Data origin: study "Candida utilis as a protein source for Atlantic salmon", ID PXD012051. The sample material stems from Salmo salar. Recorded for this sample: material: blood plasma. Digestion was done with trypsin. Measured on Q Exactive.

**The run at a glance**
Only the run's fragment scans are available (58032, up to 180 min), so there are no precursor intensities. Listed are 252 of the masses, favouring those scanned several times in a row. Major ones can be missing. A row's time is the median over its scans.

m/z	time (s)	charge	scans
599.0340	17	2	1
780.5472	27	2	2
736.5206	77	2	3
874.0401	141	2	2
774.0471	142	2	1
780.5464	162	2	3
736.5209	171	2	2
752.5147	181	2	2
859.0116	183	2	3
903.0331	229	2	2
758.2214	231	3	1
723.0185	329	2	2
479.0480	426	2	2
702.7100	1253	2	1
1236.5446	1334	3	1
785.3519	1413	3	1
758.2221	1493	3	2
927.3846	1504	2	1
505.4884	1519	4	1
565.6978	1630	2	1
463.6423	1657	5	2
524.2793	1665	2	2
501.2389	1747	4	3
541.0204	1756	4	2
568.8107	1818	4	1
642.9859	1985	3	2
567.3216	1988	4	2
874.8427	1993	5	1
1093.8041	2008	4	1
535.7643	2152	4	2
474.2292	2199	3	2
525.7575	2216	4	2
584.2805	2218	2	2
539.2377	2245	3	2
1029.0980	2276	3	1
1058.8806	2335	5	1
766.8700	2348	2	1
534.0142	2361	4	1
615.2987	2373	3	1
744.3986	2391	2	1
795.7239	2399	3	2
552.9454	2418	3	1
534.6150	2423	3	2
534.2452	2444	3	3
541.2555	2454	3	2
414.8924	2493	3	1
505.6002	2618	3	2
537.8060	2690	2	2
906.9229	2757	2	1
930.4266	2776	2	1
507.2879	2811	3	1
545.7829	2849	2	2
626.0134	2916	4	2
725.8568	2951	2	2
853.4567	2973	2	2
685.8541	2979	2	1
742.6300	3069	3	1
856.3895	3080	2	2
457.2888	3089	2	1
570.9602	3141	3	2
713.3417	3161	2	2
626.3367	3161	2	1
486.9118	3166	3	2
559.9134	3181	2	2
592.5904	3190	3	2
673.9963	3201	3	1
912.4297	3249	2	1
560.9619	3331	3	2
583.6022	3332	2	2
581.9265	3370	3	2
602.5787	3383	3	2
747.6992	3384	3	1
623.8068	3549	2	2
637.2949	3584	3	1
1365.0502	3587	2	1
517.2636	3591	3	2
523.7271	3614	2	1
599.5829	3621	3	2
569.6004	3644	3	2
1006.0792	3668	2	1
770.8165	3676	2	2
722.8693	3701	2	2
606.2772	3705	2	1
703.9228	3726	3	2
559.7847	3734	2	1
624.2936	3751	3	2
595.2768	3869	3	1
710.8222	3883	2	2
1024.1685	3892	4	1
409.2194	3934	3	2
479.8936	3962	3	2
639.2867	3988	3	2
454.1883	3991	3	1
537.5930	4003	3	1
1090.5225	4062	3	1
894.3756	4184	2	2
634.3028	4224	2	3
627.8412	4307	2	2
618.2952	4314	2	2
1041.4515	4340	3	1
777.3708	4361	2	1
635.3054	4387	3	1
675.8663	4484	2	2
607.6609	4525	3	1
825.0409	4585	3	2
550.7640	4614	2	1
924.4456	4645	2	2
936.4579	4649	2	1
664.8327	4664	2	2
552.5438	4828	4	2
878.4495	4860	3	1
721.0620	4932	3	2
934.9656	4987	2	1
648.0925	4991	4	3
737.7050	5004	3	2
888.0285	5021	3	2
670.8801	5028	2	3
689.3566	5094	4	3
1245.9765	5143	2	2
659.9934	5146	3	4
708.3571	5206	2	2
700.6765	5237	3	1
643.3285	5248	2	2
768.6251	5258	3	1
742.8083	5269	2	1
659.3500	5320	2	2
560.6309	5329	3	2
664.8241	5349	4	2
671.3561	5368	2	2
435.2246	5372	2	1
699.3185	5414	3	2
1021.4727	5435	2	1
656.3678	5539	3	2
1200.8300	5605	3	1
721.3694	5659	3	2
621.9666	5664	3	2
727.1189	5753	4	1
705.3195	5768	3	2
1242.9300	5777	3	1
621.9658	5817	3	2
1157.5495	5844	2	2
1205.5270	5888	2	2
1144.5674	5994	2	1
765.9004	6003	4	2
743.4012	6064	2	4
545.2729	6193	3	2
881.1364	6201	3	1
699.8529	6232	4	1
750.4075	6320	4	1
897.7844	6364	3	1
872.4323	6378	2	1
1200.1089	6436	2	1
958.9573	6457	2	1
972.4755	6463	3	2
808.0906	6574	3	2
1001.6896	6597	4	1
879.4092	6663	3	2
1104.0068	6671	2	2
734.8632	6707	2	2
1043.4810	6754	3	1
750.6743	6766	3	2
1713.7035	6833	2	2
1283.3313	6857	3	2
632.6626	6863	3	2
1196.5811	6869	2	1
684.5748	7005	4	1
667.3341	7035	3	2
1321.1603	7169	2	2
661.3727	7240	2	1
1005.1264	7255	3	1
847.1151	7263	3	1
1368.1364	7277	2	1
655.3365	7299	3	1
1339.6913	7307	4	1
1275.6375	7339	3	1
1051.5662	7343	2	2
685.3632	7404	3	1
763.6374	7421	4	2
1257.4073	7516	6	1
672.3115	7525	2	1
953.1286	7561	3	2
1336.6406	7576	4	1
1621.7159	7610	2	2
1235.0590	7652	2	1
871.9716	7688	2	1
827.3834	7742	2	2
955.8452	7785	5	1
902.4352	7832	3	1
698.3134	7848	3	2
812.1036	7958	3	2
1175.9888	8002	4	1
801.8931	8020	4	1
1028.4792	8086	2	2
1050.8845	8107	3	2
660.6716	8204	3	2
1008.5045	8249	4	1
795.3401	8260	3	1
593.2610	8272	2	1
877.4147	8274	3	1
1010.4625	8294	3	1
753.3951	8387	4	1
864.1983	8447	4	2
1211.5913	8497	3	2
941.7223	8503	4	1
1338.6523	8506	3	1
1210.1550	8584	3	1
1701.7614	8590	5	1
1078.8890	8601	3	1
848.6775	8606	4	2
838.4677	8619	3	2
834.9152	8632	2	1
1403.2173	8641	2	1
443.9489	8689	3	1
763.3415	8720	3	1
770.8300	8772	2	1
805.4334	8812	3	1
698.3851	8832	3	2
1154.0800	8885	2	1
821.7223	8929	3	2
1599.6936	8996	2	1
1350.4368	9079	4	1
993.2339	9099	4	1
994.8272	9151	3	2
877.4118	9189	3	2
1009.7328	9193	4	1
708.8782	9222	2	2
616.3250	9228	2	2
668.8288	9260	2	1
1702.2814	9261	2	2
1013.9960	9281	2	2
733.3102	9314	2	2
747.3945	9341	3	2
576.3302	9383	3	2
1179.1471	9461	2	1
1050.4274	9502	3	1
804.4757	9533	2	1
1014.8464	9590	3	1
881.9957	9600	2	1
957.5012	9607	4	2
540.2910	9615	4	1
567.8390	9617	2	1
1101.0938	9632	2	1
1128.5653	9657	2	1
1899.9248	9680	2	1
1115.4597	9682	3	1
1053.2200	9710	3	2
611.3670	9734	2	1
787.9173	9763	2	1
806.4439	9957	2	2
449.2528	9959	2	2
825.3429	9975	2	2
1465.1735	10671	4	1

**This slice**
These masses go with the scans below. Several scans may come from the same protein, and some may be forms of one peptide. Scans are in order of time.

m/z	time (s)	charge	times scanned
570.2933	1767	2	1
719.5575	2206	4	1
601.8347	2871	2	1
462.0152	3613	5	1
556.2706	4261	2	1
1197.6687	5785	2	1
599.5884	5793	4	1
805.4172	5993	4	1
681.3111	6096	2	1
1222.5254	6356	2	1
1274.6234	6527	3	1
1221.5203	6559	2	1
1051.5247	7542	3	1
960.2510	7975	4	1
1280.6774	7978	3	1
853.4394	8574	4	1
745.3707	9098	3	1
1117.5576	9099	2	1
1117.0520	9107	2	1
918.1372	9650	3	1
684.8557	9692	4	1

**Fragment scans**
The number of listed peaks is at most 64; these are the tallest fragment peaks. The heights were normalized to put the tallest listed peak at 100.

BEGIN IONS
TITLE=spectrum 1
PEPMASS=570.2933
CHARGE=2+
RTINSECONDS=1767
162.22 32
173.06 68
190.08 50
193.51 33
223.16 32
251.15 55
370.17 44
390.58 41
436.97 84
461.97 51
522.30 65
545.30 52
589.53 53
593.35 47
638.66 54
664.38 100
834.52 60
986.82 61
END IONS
Fragment assignments: 173.06 y(2)-17 | 190.08 y(2) | 223.16 a(2) | 251.15 b(2) | 522.30 b(5) | 593.35 b(6) | 664.38 b(7)
Top hit: LHSLAAAASQGN (highly likely)
From: Carboxylic ester hydrolase (ces3, A0A1S3KM69)

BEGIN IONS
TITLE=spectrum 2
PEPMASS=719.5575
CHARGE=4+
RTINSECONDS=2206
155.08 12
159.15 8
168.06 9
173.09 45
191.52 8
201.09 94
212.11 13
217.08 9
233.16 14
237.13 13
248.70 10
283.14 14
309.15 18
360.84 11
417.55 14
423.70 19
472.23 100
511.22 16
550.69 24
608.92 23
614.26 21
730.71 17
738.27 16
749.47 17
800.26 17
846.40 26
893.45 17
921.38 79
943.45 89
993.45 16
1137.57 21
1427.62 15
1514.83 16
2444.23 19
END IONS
Fragment assignments: 309.15 y(6)-18(2+) | 423.70 y(8)(2+) | 472.23 y(9)(2+) | 511.22 int(PPNSD) | 550.69 b(9)(2+) | 800.26 b(7) | 846.40 y(8) | 943.45 y(9)
Top hit: HC(cam)DADNSHYVC(cam)DLDKTPPNSDQTGK via the M+1 peak (about even)
From: Complement component C7 (c7b, A0A1S3LH18), if the peptide is right

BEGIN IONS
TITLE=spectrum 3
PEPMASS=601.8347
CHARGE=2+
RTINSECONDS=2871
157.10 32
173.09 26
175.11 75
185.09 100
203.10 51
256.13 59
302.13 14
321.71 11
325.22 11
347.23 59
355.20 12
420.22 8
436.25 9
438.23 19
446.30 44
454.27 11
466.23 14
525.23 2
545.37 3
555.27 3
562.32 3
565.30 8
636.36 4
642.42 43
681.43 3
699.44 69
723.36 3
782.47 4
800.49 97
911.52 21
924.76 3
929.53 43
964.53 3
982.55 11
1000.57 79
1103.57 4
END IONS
Fragment assignments: 173.09 int(TA) | 175.11 a(2) | 185.09 b(2)-18 | 203.10 b(2) | 256.13 b(3)-18 | 302.13 int(TAE) | 321.71 y(6)(2+) | 347.23 y(3) | 355.20 int(TGPV) | 446.30 y(4) | 545.37 y(5) | 642.42 y(6) | 681.43 y(7)-18 | 699.44 y(7) | 782.47 y(8)-18 | 800.49 y(8) | 911.52 y(9)-18 | 929.53 y(9) | 982.55 y(10)-18 | 1000.57 y(10)
Top hit: TTAETGPVVSLK (almost certain)
From: Carboxylic ester hydrolase (ces3, A0A1S3KM69)

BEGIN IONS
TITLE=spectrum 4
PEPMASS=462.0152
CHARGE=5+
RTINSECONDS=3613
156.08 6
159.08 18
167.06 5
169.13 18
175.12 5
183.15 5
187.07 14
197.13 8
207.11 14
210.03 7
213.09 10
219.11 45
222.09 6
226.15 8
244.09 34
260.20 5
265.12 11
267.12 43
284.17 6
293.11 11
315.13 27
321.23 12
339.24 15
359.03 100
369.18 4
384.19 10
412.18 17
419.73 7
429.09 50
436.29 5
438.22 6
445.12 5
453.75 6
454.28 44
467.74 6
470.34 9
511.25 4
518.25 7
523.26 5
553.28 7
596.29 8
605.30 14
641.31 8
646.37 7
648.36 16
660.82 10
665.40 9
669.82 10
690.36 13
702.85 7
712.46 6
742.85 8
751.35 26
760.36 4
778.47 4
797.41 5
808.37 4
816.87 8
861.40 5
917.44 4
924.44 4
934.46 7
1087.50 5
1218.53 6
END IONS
Fragment assignments: 159.08 a(2) | 187.07 b(2) | 244.09 b(3) | 284.17 y(2) | 315.13 b(4) | 384.19 a(5) | 412.18 b(5) | 467.74 y(7)(2+) | 511.25 b(6) | 523.26 y(8)-17(2+) | 596.29 y(9)-18(2+) | 605.30 y(9)(2+) | 641.31 y(5) | 660.82 y(10)-18(2+) | 669.82 y(10)(2+) | 751.35 y(11)(2+) | 797.41 y(6) | 816.87 y(12)(2+) | 917.44 y(7)-17 | 934.46 y(7) | 1087.50 y(18)-17(2+)
Top hit: DAGAPVYMYEFQHRPEMHK (almost certain)
From: Carboxylic ester hydrolase (ces3, A0A1S3KM69)

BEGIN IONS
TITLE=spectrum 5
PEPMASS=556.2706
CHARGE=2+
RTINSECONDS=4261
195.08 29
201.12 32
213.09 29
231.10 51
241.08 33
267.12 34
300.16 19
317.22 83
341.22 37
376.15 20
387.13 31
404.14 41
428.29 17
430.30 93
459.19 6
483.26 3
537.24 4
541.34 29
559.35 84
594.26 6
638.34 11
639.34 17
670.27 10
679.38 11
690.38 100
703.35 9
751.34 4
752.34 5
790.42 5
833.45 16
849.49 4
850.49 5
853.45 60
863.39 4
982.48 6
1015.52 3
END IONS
Fragment assignments: 231.10 a(2) | 241.08 b(2)-18 | 300.16 int(ELG) | 317.22 y(3) | 404.14 b(3)-18 | 430.30 y(4) | 559.35 y(5) | 690.38 y(6) | 853.45 y(7)
Top hit: EEYMELGLK (almost certain)
From: Carboxylic ester hydrolase (ces3, A0A1S3KM69)

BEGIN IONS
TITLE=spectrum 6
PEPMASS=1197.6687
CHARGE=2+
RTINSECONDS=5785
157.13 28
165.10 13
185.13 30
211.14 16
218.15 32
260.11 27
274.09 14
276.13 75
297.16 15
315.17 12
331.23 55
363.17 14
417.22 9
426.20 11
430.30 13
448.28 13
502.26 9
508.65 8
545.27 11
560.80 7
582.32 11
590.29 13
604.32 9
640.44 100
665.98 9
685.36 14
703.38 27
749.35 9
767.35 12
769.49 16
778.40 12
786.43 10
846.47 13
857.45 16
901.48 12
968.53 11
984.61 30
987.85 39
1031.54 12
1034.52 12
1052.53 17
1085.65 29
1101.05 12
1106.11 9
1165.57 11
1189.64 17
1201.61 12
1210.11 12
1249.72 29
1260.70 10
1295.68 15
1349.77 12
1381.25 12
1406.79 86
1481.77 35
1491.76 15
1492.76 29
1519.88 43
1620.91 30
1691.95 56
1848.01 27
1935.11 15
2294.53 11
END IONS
Fragment assignments: 157.13 a(2) | 185.13 b(2) | 211.14 int(PL) | 218.15 y(2) | 276.13 int(FQ) | 315.17 int(SGVA) | 331.23 y(3) | 363.17 int(FQS) | 430.30 y(4) | 604.32 b(6) | 640.44 y(6) | 685.36 b(7)-18 | 703.38 b(7) | 769.49 y(7) | 846.47 y(16)(2+) | 857.45 b(9)-18 | 984.61 y(9) | 1085.65 y(10) | 1349.77 y(12) | 1406.79 y(13) | 1519.88 y(14) | 1620.91 y(15) | 1691.95 y(16) | 1935.11 y(19)
Top hit: AIFQSGVATLGTYTSKEPLVIAK (almost certain)
From: Carboxylic ester hydrolase (ces3, A0A1S3KM69)

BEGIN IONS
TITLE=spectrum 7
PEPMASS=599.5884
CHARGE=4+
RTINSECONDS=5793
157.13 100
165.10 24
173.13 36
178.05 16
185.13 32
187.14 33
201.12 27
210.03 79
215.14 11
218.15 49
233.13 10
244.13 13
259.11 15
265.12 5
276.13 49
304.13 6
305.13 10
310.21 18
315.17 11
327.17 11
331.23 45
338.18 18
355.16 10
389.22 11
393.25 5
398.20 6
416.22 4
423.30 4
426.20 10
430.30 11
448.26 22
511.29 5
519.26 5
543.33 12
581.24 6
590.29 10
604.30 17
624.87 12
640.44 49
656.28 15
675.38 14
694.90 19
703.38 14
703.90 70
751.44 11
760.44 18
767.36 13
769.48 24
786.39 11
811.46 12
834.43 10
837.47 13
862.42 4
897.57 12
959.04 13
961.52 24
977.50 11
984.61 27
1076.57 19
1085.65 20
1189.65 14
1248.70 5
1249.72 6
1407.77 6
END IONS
Fragment assignments: 157.13 a(2) | 185.13 b(2) | 187.14 int(TL-28) | 201.12 y(2)-17 | 215.14 int(TL) | 218.15 y(2) | 244.13 int(SGV) | 265.12 int(TY) | 276.13 int(FQ) | 310.21 int(PLV) | 315.17 int(SGVA) | 331.23 y(3) | 389.22 int(IFQ) | 423.30 int(PLVI) | 430.30 y(4) | 543.33 y(10)(2+) | 604.30 b(6) | 624.87 y(11)(2+) | 640.44 y(6) | 675.38 y(12)(2+) | 694.90 y(13)-18(2+) | 703.38 b(7) | 703.90 y(13)(2+) | 751.44 y(14)-18(2+) | 760.44 y(14)(2+) | 769.48 y(7) | 837.47 y(16)-18(2+) | 897.57 y(8) | 959.04 y(19)-18(2+) | 984.61 y(9) | 1085.65 y(10) | 1248.70 y(11) | 1249.72 y(11)+i
Top hit: AIFQSGVATLGTYTSKEPLVIAK via the M+1 peak (almost certain)
From: Carboxylic ester hydrolase (ces3, A0A1S3KM69)

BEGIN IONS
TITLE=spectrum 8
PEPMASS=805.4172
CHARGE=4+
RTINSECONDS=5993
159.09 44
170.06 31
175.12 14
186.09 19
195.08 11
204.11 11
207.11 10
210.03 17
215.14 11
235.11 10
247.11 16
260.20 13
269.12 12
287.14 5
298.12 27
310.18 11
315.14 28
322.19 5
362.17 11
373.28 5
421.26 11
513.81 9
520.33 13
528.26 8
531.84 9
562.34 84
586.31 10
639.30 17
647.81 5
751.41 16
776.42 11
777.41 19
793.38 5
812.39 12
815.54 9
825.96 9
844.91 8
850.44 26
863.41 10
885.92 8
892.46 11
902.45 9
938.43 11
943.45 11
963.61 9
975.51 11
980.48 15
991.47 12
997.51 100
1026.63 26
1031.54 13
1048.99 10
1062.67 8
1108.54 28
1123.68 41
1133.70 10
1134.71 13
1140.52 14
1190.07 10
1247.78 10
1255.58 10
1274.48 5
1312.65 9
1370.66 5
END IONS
Fragment assignments: 195.08 b(2)-17 | 260.20 y(2) | 269.12 b(3) | 373.28 y(3) | 513.81 y(9)(2+) | 562.34 y(10)(2+) | 776.42 y(14)(2+) | 825.96 y(15)(2+) | 1123.68 y(10)
Top hit: NPGNFGDKNTLIC(cam)HVSGFHPPDISIQLLK (highly likely)
From: Beta-2-microglobulin (B2m, Q9DD37)

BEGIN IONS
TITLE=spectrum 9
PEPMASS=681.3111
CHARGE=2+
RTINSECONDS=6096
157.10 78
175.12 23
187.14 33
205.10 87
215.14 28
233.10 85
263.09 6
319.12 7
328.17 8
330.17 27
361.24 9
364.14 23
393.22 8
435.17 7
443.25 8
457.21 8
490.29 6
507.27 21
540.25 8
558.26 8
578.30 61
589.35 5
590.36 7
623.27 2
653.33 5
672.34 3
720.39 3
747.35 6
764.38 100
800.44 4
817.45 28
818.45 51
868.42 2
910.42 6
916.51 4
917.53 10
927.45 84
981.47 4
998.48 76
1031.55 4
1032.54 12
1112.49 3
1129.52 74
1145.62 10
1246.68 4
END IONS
Fragment assignments: 175.12 y(1) | 205.10 a(2) | 233.10 b(2) | 263.09 int(MM) | 364.14 b(3) | 393.22 y(3) | 435.17 b(4) | 507.27 y(4) | 578.30 y(5) | 747.35 y(6)-17 | 764.38 y(6) | 910.42 y(7)-17 | 927.45 y(7) | 981.47 y(8)-17 | 998.48 y(8) | 1112.49 y(9)-17 | 1129.52 y(9)
Top hit: TMMAYWANFAR (almost certain)
From: Carboxylic ester hydrolase (ces3, A0A1S3KM69)
Probably co-isolated: ITLDVPMVETLK [z=2] - 215.14 b(2) | 361.24 y(3) | 443.25 b(4) | 490.29 y(4) | 589.35 y(5) | 720.39 y(6) | 817.45 y(7) | 1031.55 y(9)

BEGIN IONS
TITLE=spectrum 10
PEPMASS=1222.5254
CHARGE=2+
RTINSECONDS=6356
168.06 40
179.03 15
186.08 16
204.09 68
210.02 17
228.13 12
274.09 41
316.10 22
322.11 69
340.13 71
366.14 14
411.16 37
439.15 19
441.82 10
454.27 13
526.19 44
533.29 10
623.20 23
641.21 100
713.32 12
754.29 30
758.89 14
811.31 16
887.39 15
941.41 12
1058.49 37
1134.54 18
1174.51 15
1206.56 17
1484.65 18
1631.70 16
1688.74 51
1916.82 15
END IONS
Fragment assignments: 322.11 b(3)-18 | 340.13 b(3) | 411.16 b(4) | 439.15 int(DHAD) | 454.27 y(4) | 526.19 b(5) | 623.20 b(6)-18 | 641.21 b(6) | 754.29 b(7) | 811.31 b(8) | 1484.65 y(12) | 1631.70 y(13) | 1688.74 y(14) | 1916.82 y(16)
Top hit: SDHADDIGFMFGSC(cam)FWN(deam)GHIK via the M+2 peak (highly likely)
From: Carboxylic ester hydrolase (ces3, A0A1S3KM69)

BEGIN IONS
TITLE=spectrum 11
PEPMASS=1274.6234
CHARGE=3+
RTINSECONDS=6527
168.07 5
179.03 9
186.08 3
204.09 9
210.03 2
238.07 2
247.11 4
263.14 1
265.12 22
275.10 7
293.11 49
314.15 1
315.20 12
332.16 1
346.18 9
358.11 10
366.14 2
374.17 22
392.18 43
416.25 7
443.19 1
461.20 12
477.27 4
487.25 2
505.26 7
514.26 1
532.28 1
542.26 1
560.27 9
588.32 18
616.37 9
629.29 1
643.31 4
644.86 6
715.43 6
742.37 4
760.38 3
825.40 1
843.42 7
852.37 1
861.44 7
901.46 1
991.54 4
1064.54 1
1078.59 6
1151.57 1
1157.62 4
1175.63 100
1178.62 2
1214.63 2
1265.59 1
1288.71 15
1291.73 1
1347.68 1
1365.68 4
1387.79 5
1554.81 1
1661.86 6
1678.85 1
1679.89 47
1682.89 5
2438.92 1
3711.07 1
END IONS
Fragment assignments: -
Top hit: unassigned

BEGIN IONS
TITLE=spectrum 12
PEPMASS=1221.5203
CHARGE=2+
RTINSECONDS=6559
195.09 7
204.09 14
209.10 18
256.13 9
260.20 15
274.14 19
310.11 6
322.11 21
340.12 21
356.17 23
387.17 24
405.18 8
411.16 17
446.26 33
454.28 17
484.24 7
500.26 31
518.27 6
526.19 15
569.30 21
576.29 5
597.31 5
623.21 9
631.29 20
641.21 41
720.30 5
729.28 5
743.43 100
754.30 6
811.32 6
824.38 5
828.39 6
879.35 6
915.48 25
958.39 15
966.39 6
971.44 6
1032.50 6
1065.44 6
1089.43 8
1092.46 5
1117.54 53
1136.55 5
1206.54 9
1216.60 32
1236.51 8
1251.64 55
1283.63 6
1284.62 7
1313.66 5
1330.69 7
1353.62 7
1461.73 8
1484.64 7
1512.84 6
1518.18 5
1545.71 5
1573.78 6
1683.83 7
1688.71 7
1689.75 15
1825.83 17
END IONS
Fragment assignments: 260.20 y(2) | 310.11 int(N(deam)GH) | 322.11 b(3)-18 | 340.12 b(3) | 411.16 b(4) | 454.28 y(4) | 526.19 b(5) | 569.30 y(5) | 623.21 b(6)-18 | 641.21 b(6) | 754.30 b(7) | 811.32 b(8) | 958.39 b(9) | 1089.43 b(10) | 1206.54 y(10) | 1236.51 b(11) | 1353.62 y(11) | 1484.64 y(12) | 1688.71 y(14)
Top hit: SDHADDIGFMFGSC(cam)FWN(deam)GHIK (almost certain)
From: Carboxylic ester hydrolase (ces3, A0A1S3KM69)

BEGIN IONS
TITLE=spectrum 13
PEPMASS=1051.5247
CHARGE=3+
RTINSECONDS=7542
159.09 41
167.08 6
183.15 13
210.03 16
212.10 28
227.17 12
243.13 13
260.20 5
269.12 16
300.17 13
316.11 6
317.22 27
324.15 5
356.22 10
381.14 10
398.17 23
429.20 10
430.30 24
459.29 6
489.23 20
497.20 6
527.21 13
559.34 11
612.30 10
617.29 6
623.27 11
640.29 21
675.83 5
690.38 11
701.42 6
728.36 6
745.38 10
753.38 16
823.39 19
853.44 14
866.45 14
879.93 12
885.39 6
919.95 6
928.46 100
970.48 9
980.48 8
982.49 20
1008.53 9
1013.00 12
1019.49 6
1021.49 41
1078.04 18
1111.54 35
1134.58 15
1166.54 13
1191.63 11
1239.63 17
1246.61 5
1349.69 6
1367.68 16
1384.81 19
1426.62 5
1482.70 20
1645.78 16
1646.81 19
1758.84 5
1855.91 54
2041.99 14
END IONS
Compared with scan 5, the neutral mass is about 2041.03 Da heavier. The peaks in common include that scan's y(3), y(4), y(5), y(6) and y(7).
Fragment assignments: 159.09 W immonium | 212.10 int(PN) | 227.17 int(LI) | 243.13 int(EL) | 260.20 y(2) | 269.12 int(PNG) | 300.17 int(LW) | 316.11 int(GEE) | 317.22 y(3) | 356.22 int(ELI) | 398.17 int(PNGE) | 430.30 y(4) | 489.23 int(PLYD) | 497.20 b(6)-17 | 527.21 int(PNGEE) | 559.34 y(5) | 617.29 int(PLYDQ) | 640.29 int(PNGEEL) | 675.83 y(11)-17(2+) | 690.38 y(6) | 745.38 int(PLYDQK) | 823.39 y(13)(2+) | 853.44 y(7) | 879.93 y(14)(2+) | 885.39 b(9) | 919.95 y(15)-17(2+) | 928.46 y(15)(2+) | 980.48 b(10)-18 | 982.49 y(8) | 1013.00 b(18)-17(2+) | 1021.49 y(16)(2+) | 1078.04 y(17)(2+) | 1111.54 y(9) | 1134.58 y(18)(2+) | 1239.63 y(10) | 1349.69 y(11)-18 | 1367.68 y(11) | 1482.70 y(12) | 1645.78 y(13) | 1758.84 y(14) | 1855.91 y(15) | 2041.99 b(18)
Top hit: TGSPNGEELILWPLYDQKEEYMELGLK (almost certain)
From: Carboxylic ester hydrolase (ces3, A0A1S3KM69)

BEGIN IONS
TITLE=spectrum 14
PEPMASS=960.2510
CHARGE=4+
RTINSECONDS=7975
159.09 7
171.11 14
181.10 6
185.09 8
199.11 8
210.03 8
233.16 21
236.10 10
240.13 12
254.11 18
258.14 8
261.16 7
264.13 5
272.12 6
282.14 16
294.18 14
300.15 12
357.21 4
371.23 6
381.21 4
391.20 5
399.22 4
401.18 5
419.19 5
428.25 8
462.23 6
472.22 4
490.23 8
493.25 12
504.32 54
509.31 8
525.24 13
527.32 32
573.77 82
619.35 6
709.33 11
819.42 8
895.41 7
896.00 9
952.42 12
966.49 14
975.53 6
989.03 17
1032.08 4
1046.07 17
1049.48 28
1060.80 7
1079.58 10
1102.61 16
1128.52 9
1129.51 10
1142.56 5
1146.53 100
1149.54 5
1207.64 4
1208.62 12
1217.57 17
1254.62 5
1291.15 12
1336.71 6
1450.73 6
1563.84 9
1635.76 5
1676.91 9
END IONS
Fragment assignments: 159.09 W immonium | 171.11 b(2) | 185.09 int(PS) | 240.13 int(EK-18) | 254.11 int(PSS-18) | 258.14 int(EK) | 272.12 int(PSS) | 282.14 b(3)-18 | 300.15 b(3) | 357.21 int(VEK) | 371.23 int(LGVT) | 419.19 int(PSSF) | 428.25 b(4) | 490.23 int(PSSFA) | 493.25 y(4) | 509.31 b(5)-18 | 525.24 y(9)(2+) | 527.32 b(5) | 573.77 y(10)(2+) | 709.33 y(6) | 895.41 y(7) | 896.00 b(17)(2+) | 952.42 y(8) | 989.03 b(18)(2+) | 1049.48 y(9) | 1128.52 y(10)-18 | 1129.51 y(10)-17 | 1146.53 y(10) | 1217.57 y(11) | 1635.76 y(15)
Top hit: AVEKVPVLLGVTNHEFGWILPSSFAPPGWSEGFNR (highly likely)
From: Carboxylic ester hydrolase (ces3, A0A1S3KM69)

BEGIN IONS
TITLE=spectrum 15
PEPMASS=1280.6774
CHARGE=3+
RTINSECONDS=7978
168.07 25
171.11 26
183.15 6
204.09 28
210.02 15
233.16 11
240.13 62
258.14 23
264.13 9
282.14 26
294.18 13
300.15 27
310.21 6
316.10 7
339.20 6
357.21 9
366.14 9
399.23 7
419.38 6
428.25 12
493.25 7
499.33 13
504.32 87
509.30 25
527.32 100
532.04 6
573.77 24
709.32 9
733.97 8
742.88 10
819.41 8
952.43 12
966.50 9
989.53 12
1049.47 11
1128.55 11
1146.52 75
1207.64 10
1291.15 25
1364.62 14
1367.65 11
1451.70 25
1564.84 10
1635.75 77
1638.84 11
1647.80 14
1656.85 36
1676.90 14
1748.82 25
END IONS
Fragment assignments: 171.11 b(2) | 240.13 int(EK-18) | 258.14 int(EK) | 282.14 b(3)-18 | 300.15 b(3) | 310.21 int(PVL) | 339.20 int(VEK-18) | 357.21 int(VEK) | 428.25 b(4) | 493.25 y(4) | 499.33 a(5) | 509.30 b(5)-18 | 527.32 b(5) | 573.77 y(10)(2+) | 709.32 y(6) | 952.43 y(8) | 989.53 b(18)(2+) | 1049.47 y(9) | 1146.52 y(10) | 1364.62 y(12) | 1367.65 y(24)(2+) | 1635.75 y(15) | 1647.80 y(30)-18(2+) | 1656.85 y(30)(2+) | 1748.82 y(16)
Top hit: AVEKVPVLLGVTN(deam)HEFGWILPSSFAPPGWSEGFNR via the M+1 peak (more likely than not); or AVEKVPVLLGVTNHEFGWILPSSFAPPGWSEGFNR via the M+2 peak (less likely)
From: Carboxylic ester hydrolase (ces3, A0A1S3KM69)

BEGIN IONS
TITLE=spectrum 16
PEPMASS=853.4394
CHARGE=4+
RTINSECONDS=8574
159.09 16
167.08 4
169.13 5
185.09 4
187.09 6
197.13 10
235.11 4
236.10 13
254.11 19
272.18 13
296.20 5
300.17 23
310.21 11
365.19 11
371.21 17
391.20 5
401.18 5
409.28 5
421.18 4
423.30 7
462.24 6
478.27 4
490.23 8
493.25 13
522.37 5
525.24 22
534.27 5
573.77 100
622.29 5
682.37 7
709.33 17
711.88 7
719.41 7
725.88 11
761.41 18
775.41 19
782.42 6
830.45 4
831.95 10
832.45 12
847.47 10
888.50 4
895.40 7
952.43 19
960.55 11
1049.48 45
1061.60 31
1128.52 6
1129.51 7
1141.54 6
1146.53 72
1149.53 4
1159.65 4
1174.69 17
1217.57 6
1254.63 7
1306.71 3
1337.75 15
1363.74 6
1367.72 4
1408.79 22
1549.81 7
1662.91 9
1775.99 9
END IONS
Compared with scan 14, this peptide measures about 427.25 Da lighter. Recurring here: scan 14's y(6), y(7), y(8), y(9), y(9)(2+), y(10), y(10)(2+) and y(11). Shifted by that mass, divided by the ion's charge: that scan's b(17)(2+) to 682.37 (b(13)(2+) here), b(18)(2+) to 775.41 (b(14)(2+) here).
Fragment assignments: 159.09 W immonium | 167.08 int(PS-18) | 169.13 a(2) | 185.09 int(PS) | 197.13 b(2) | 235.11 int(SF) | 272.18 int(WI-28) | 296.20 b(3) | 300.17 int(WI) | 310.21 int(PVL) | 409.28 b(4) | 423.30 int(PVLL) | 490.23 int(PSSFA) | 493.25 y(4) | 522.37 b(5) | 525.24 y(9)(2+) | 573.77 y(10)(2+) | 622.29 y(5) | 682.37 b(13)(2+) | 709.33 y(6) | 775.41 b(14)(2+) | 831.95 b(15)(2+) | 832.45 b(15)(2+)+i | 888.50 b(16)(2+) | 895.40 y(7) | 952.43 y(8) | 1049.48 y(9) | 1128.52 y(10)-18 | 1129.51 y(10)-17 | 1146.53 y(10) | 1159.65 b(11) | 1217.57 y(11) | 1306.71 b(12) | 1363.74 b(13) | 1549.81 b(14) | 1662.91 b(15) | 1775.99 b(16)
Top hit: VPVLLGVTNHEFGWILPSSFAPPGWSEGFNR (almost certain)
From: Carboxylic ester hydrolase (ces3, A0A1S3KM69)

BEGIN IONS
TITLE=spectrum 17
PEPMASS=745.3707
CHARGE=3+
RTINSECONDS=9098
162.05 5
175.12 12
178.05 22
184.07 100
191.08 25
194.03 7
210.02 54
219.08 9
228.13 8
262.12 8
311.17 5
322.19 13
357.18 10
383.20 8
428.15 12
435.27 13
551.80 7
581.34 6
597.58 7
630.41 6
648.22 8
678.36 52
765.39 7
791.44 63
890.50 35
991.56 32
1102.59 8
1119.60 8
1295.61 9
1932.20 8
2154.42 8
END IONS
Fragment assignments: 175.12 y(1) | 191.08 a(2) | 219.08 b(2) | 228.13 int(NL) | 322.19 y(2) | 357.18 int(LNE) | 435.27 y(3) | 551.80 y(9)-17(2+) | 678.36 y(5) | 791.44 y(6) | 890.50 y(7) | 991.56 y(8) | 1102.59 y(9)-17 | 1119.60 y(9)
Top hit: SMFNLTEAGYQTVLNELFR via the M+1 peak (almost certain)
From: Myomesin 1a (Skelemin) (myom1a, A0ABM3EGU9)

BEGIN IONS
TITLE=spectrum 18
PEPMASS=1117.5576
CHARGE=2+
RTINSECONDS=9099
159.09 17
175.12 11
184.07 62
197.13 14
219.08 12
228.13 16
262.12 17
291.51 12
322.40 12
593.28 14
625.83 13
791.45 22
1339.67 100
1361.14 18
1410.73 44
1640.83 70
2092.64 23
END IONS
Fragment assignments: 175.12 y(1) | 219.08 b(2) | 593.28 b(5) | 791.45 y(6) | 1410.73 y(12) | 1640.83 y(14)
Top hit: SMFNLTEAGYQTVLNELFR via the M+1 peak (highly likely)
From: Myomesin 1a (Skelemin) (myom1a, A0ABM3EGU9)

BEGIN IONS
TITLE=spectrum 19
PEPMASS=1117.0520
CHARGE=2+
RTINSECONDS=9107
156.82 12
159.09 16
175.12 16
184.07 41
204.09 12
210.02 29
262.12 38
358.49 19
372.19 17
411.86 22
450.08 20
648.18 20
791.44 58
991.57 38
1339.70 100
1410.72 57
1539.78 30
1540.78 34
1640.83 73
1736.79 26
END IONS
Fragment assignments: 175.12 y(1) | 262.12 int(FN) | 791.44 y(6) | 991.57 y(8) | 1339.70 y(11) | 1410.72 y(12) | 1539.78 y(13) | 1540.78 y(13)+i | 1640.83 y(14)
Top hit: SMFNLTEAGYQTVLNELFR (highly likely)
From: Myomesin 1a (Skelemin) (myom1a, A0ABM3EGU9)

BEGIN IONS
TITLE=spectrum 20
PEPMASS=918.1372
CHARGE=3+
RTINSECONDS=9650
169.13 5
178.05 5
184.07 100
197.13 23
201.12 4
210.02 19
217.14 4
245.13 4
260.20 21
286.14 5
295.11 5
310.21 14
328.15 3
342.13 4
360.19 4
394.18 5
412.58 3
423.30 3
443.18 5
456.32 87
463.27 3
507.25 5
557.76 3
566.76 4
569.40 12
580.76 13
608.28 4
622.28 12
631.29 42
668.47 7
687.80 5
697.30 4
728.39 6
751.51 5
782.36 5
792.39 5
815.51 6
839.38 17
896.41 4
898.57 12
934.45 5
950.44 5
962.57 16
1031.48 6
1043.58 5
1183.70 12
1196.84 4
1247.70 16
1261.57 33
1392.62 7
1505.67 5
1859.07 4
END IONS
Fragment assignments: 169.13 int(PV-28) | 197.13 int(PV) | 217.14 int(ML-28) | 245.13 int(ML) | 260.20 y(2) | 286.14 int(LGD) | 295.11 int(FM(ox)) | 310.21 int(VLP) | 328.15 b(3) | 342.13 int(PED) | 360.19 int(M(ox)VL) | 394.18 int(FM(ox)V) | 423.30 int(LPVI) | 443.18 b(4) | 456.32 y(4) | 557.76 b(10)-18(2+) | 569.40 y(5) | 622.28 b(11)-18(2+) | 631.29 b(11)(2+) | 668.47 y(6) | 687.80 b(12)-18(2+) | 751.51 y(7)-64 | 815.51 y(7) | 839.38 b(15)(2+) | 898.57 y(8)-64 | 962.57 y(8) | 1031.48 b(9) | 1183.70 y(11)-64 | 1247.70 y(11) | 1261.57 b(11)
Top hit: TPEDIRDGFTEMLGDLFM(ox)VLPVIK (almost certain)
From: Carboxylic ester hydrolase (ces3, A0A1S3KM69)

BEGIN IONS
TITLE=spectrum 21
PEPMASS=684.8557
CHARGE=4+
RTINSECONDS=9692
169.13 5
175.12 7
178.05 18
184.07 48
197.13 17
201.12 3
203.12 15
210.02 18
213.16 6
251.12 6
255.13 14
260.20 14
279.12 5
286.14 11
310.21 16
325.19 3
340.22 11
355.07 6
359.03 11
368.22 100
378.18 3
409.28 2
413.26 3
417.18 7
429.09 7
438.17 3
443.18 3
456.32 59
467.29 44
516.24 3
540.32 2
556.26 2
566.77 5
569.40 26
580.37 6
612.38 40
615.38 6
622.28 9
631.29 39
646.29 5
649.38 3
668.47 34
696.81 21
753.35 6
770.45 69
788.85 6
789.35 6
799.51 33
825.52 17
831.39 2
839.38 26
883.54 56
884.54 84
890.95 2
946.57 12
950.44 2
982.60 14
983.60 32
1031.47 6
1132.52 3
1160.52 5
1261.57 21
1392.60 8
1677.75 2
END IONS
Relative to scan 20, this peptide measures about 16.00 Da lighter. The peaks in common include that scan's b(9), b(11), b(11)(2+), b(15)(2+), y(2), y(4), y(5) and y(6). Moved by the same mass: that scan's y(7) to 799.51, y(8) to 946.57.
Fragment assignments: 260.20 y(2) | 286.14 int(LGD) | 310.21 int(VLP) | 378.18 int(FMV) | 409.28 int(VLPV) | 417.18 int(MLGD) | 443.18 b(4) | 456.32 y(4) | 516.24 b(9)(2+) | 556.26 b(5) | 566.77 b(10)(2+) | 569.40 y(5) | 622.28 b(11)-18(2+) | 631.29 b(11)(2+) | 668.47 y(6) | 696.81 b(12)(2+) | 753.35 b(13)(2+) | 799.51 y(7) | 839.38 b(15)(2+) | 946.57 y(8) | 1031.47 b(9) | 1132.52 b(10) | 1261.57 b(11) | 1392.60 b(12) | 1677.75 b(15)
Top hit: TPEDIRDGFTEMLGDLFMVLPVIK (almost certain)
From: Carboxylic ester hydrolase (ces3, A0A1S3KM69)

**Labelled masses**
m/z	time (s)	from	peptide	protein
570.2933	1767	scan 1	LHSLAAAASQGN	ces3
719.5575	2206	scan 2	HC(cam)DADNSHYVC(cam)DLDKTPPNSDQTGK via the M+1 peak (uncertain)	c7b, if the peptide is right
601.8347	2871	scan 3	TTAETGPVVSLK	ces3
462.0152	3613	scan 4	DAGAPVYMYEFQHRPEMHK	ces3
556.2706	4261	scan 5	EEYMELGLK	ces3
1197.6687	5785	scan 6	AIFQSGVATLGTYTSKEPLVIAK	ces3
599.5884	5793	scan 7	AIFQSGVATLGTYTSKEPLVIAK via the M+1 peak	ces3
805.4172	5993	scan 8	NPGNFGDKNTLIC(cam)HVSGFHPPDISIQLLK	B2m
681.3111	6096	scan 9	TMMAYWANFAR	ces3
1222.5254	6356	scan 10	SDHADDIGFMFGSC(cam)FWN(deam)GHIK via the M+2 peak	ces3
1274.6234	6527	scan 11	unlabelled	-
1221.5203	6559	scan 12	SDHADDIGFMFGSC(cam)FWN(deam)GHIK	ces3
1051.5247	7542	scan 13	TGSPNGEELILWPLYDQKEEYMELGLK	ces3
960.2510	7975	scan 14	AVEKVPVLLGVTNHEFGWILPSSFAPPGWSEGFNR	ces3
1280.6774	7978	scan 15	AVEKVPVLLGVTN(deam)HEFGWILPSSFAPPGWSEGFNR via the M+1 peak (uncertain)	ces3
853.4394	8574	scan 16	VPVLLGVTNHEFGWILPSSFAPPGWSEGFNR	ces3
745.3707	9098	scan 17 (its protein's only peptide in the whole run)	SMFNLTEAGYQTVLNELFR via the M+1 peak	myom1a (rests on one peptide)
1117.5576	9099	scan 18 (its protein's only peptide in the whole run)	SMFNLTEAGYQTVLNELFR via the M+1 peak	myom1a (rests on one peptide)
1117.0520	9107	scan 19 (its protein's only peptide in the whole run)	SMFNLTEAGYQTVLNELFR	myom1a (rests on one peptide)
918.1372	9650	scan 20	TPEDIRDGFTEMLGDLFM(ox)VLPVIK	ces3
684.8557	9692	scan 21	TPEDIRDGFTEMLGDLFMVLPVIK	ces3

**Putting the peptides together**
- Scans 1, 3, 4, 5, 6, 7, 9, 10, 12, 13, 14, 15, 16, 20 and 21: 11 peptides of Carboxylic ester hydrolase (ces3, A0A1S3KM69). These scans cover residues 35-46, 258-280, 340-374, 406-429, 436-454, 463-483, 498-535 and 558-569 of its 569 residues.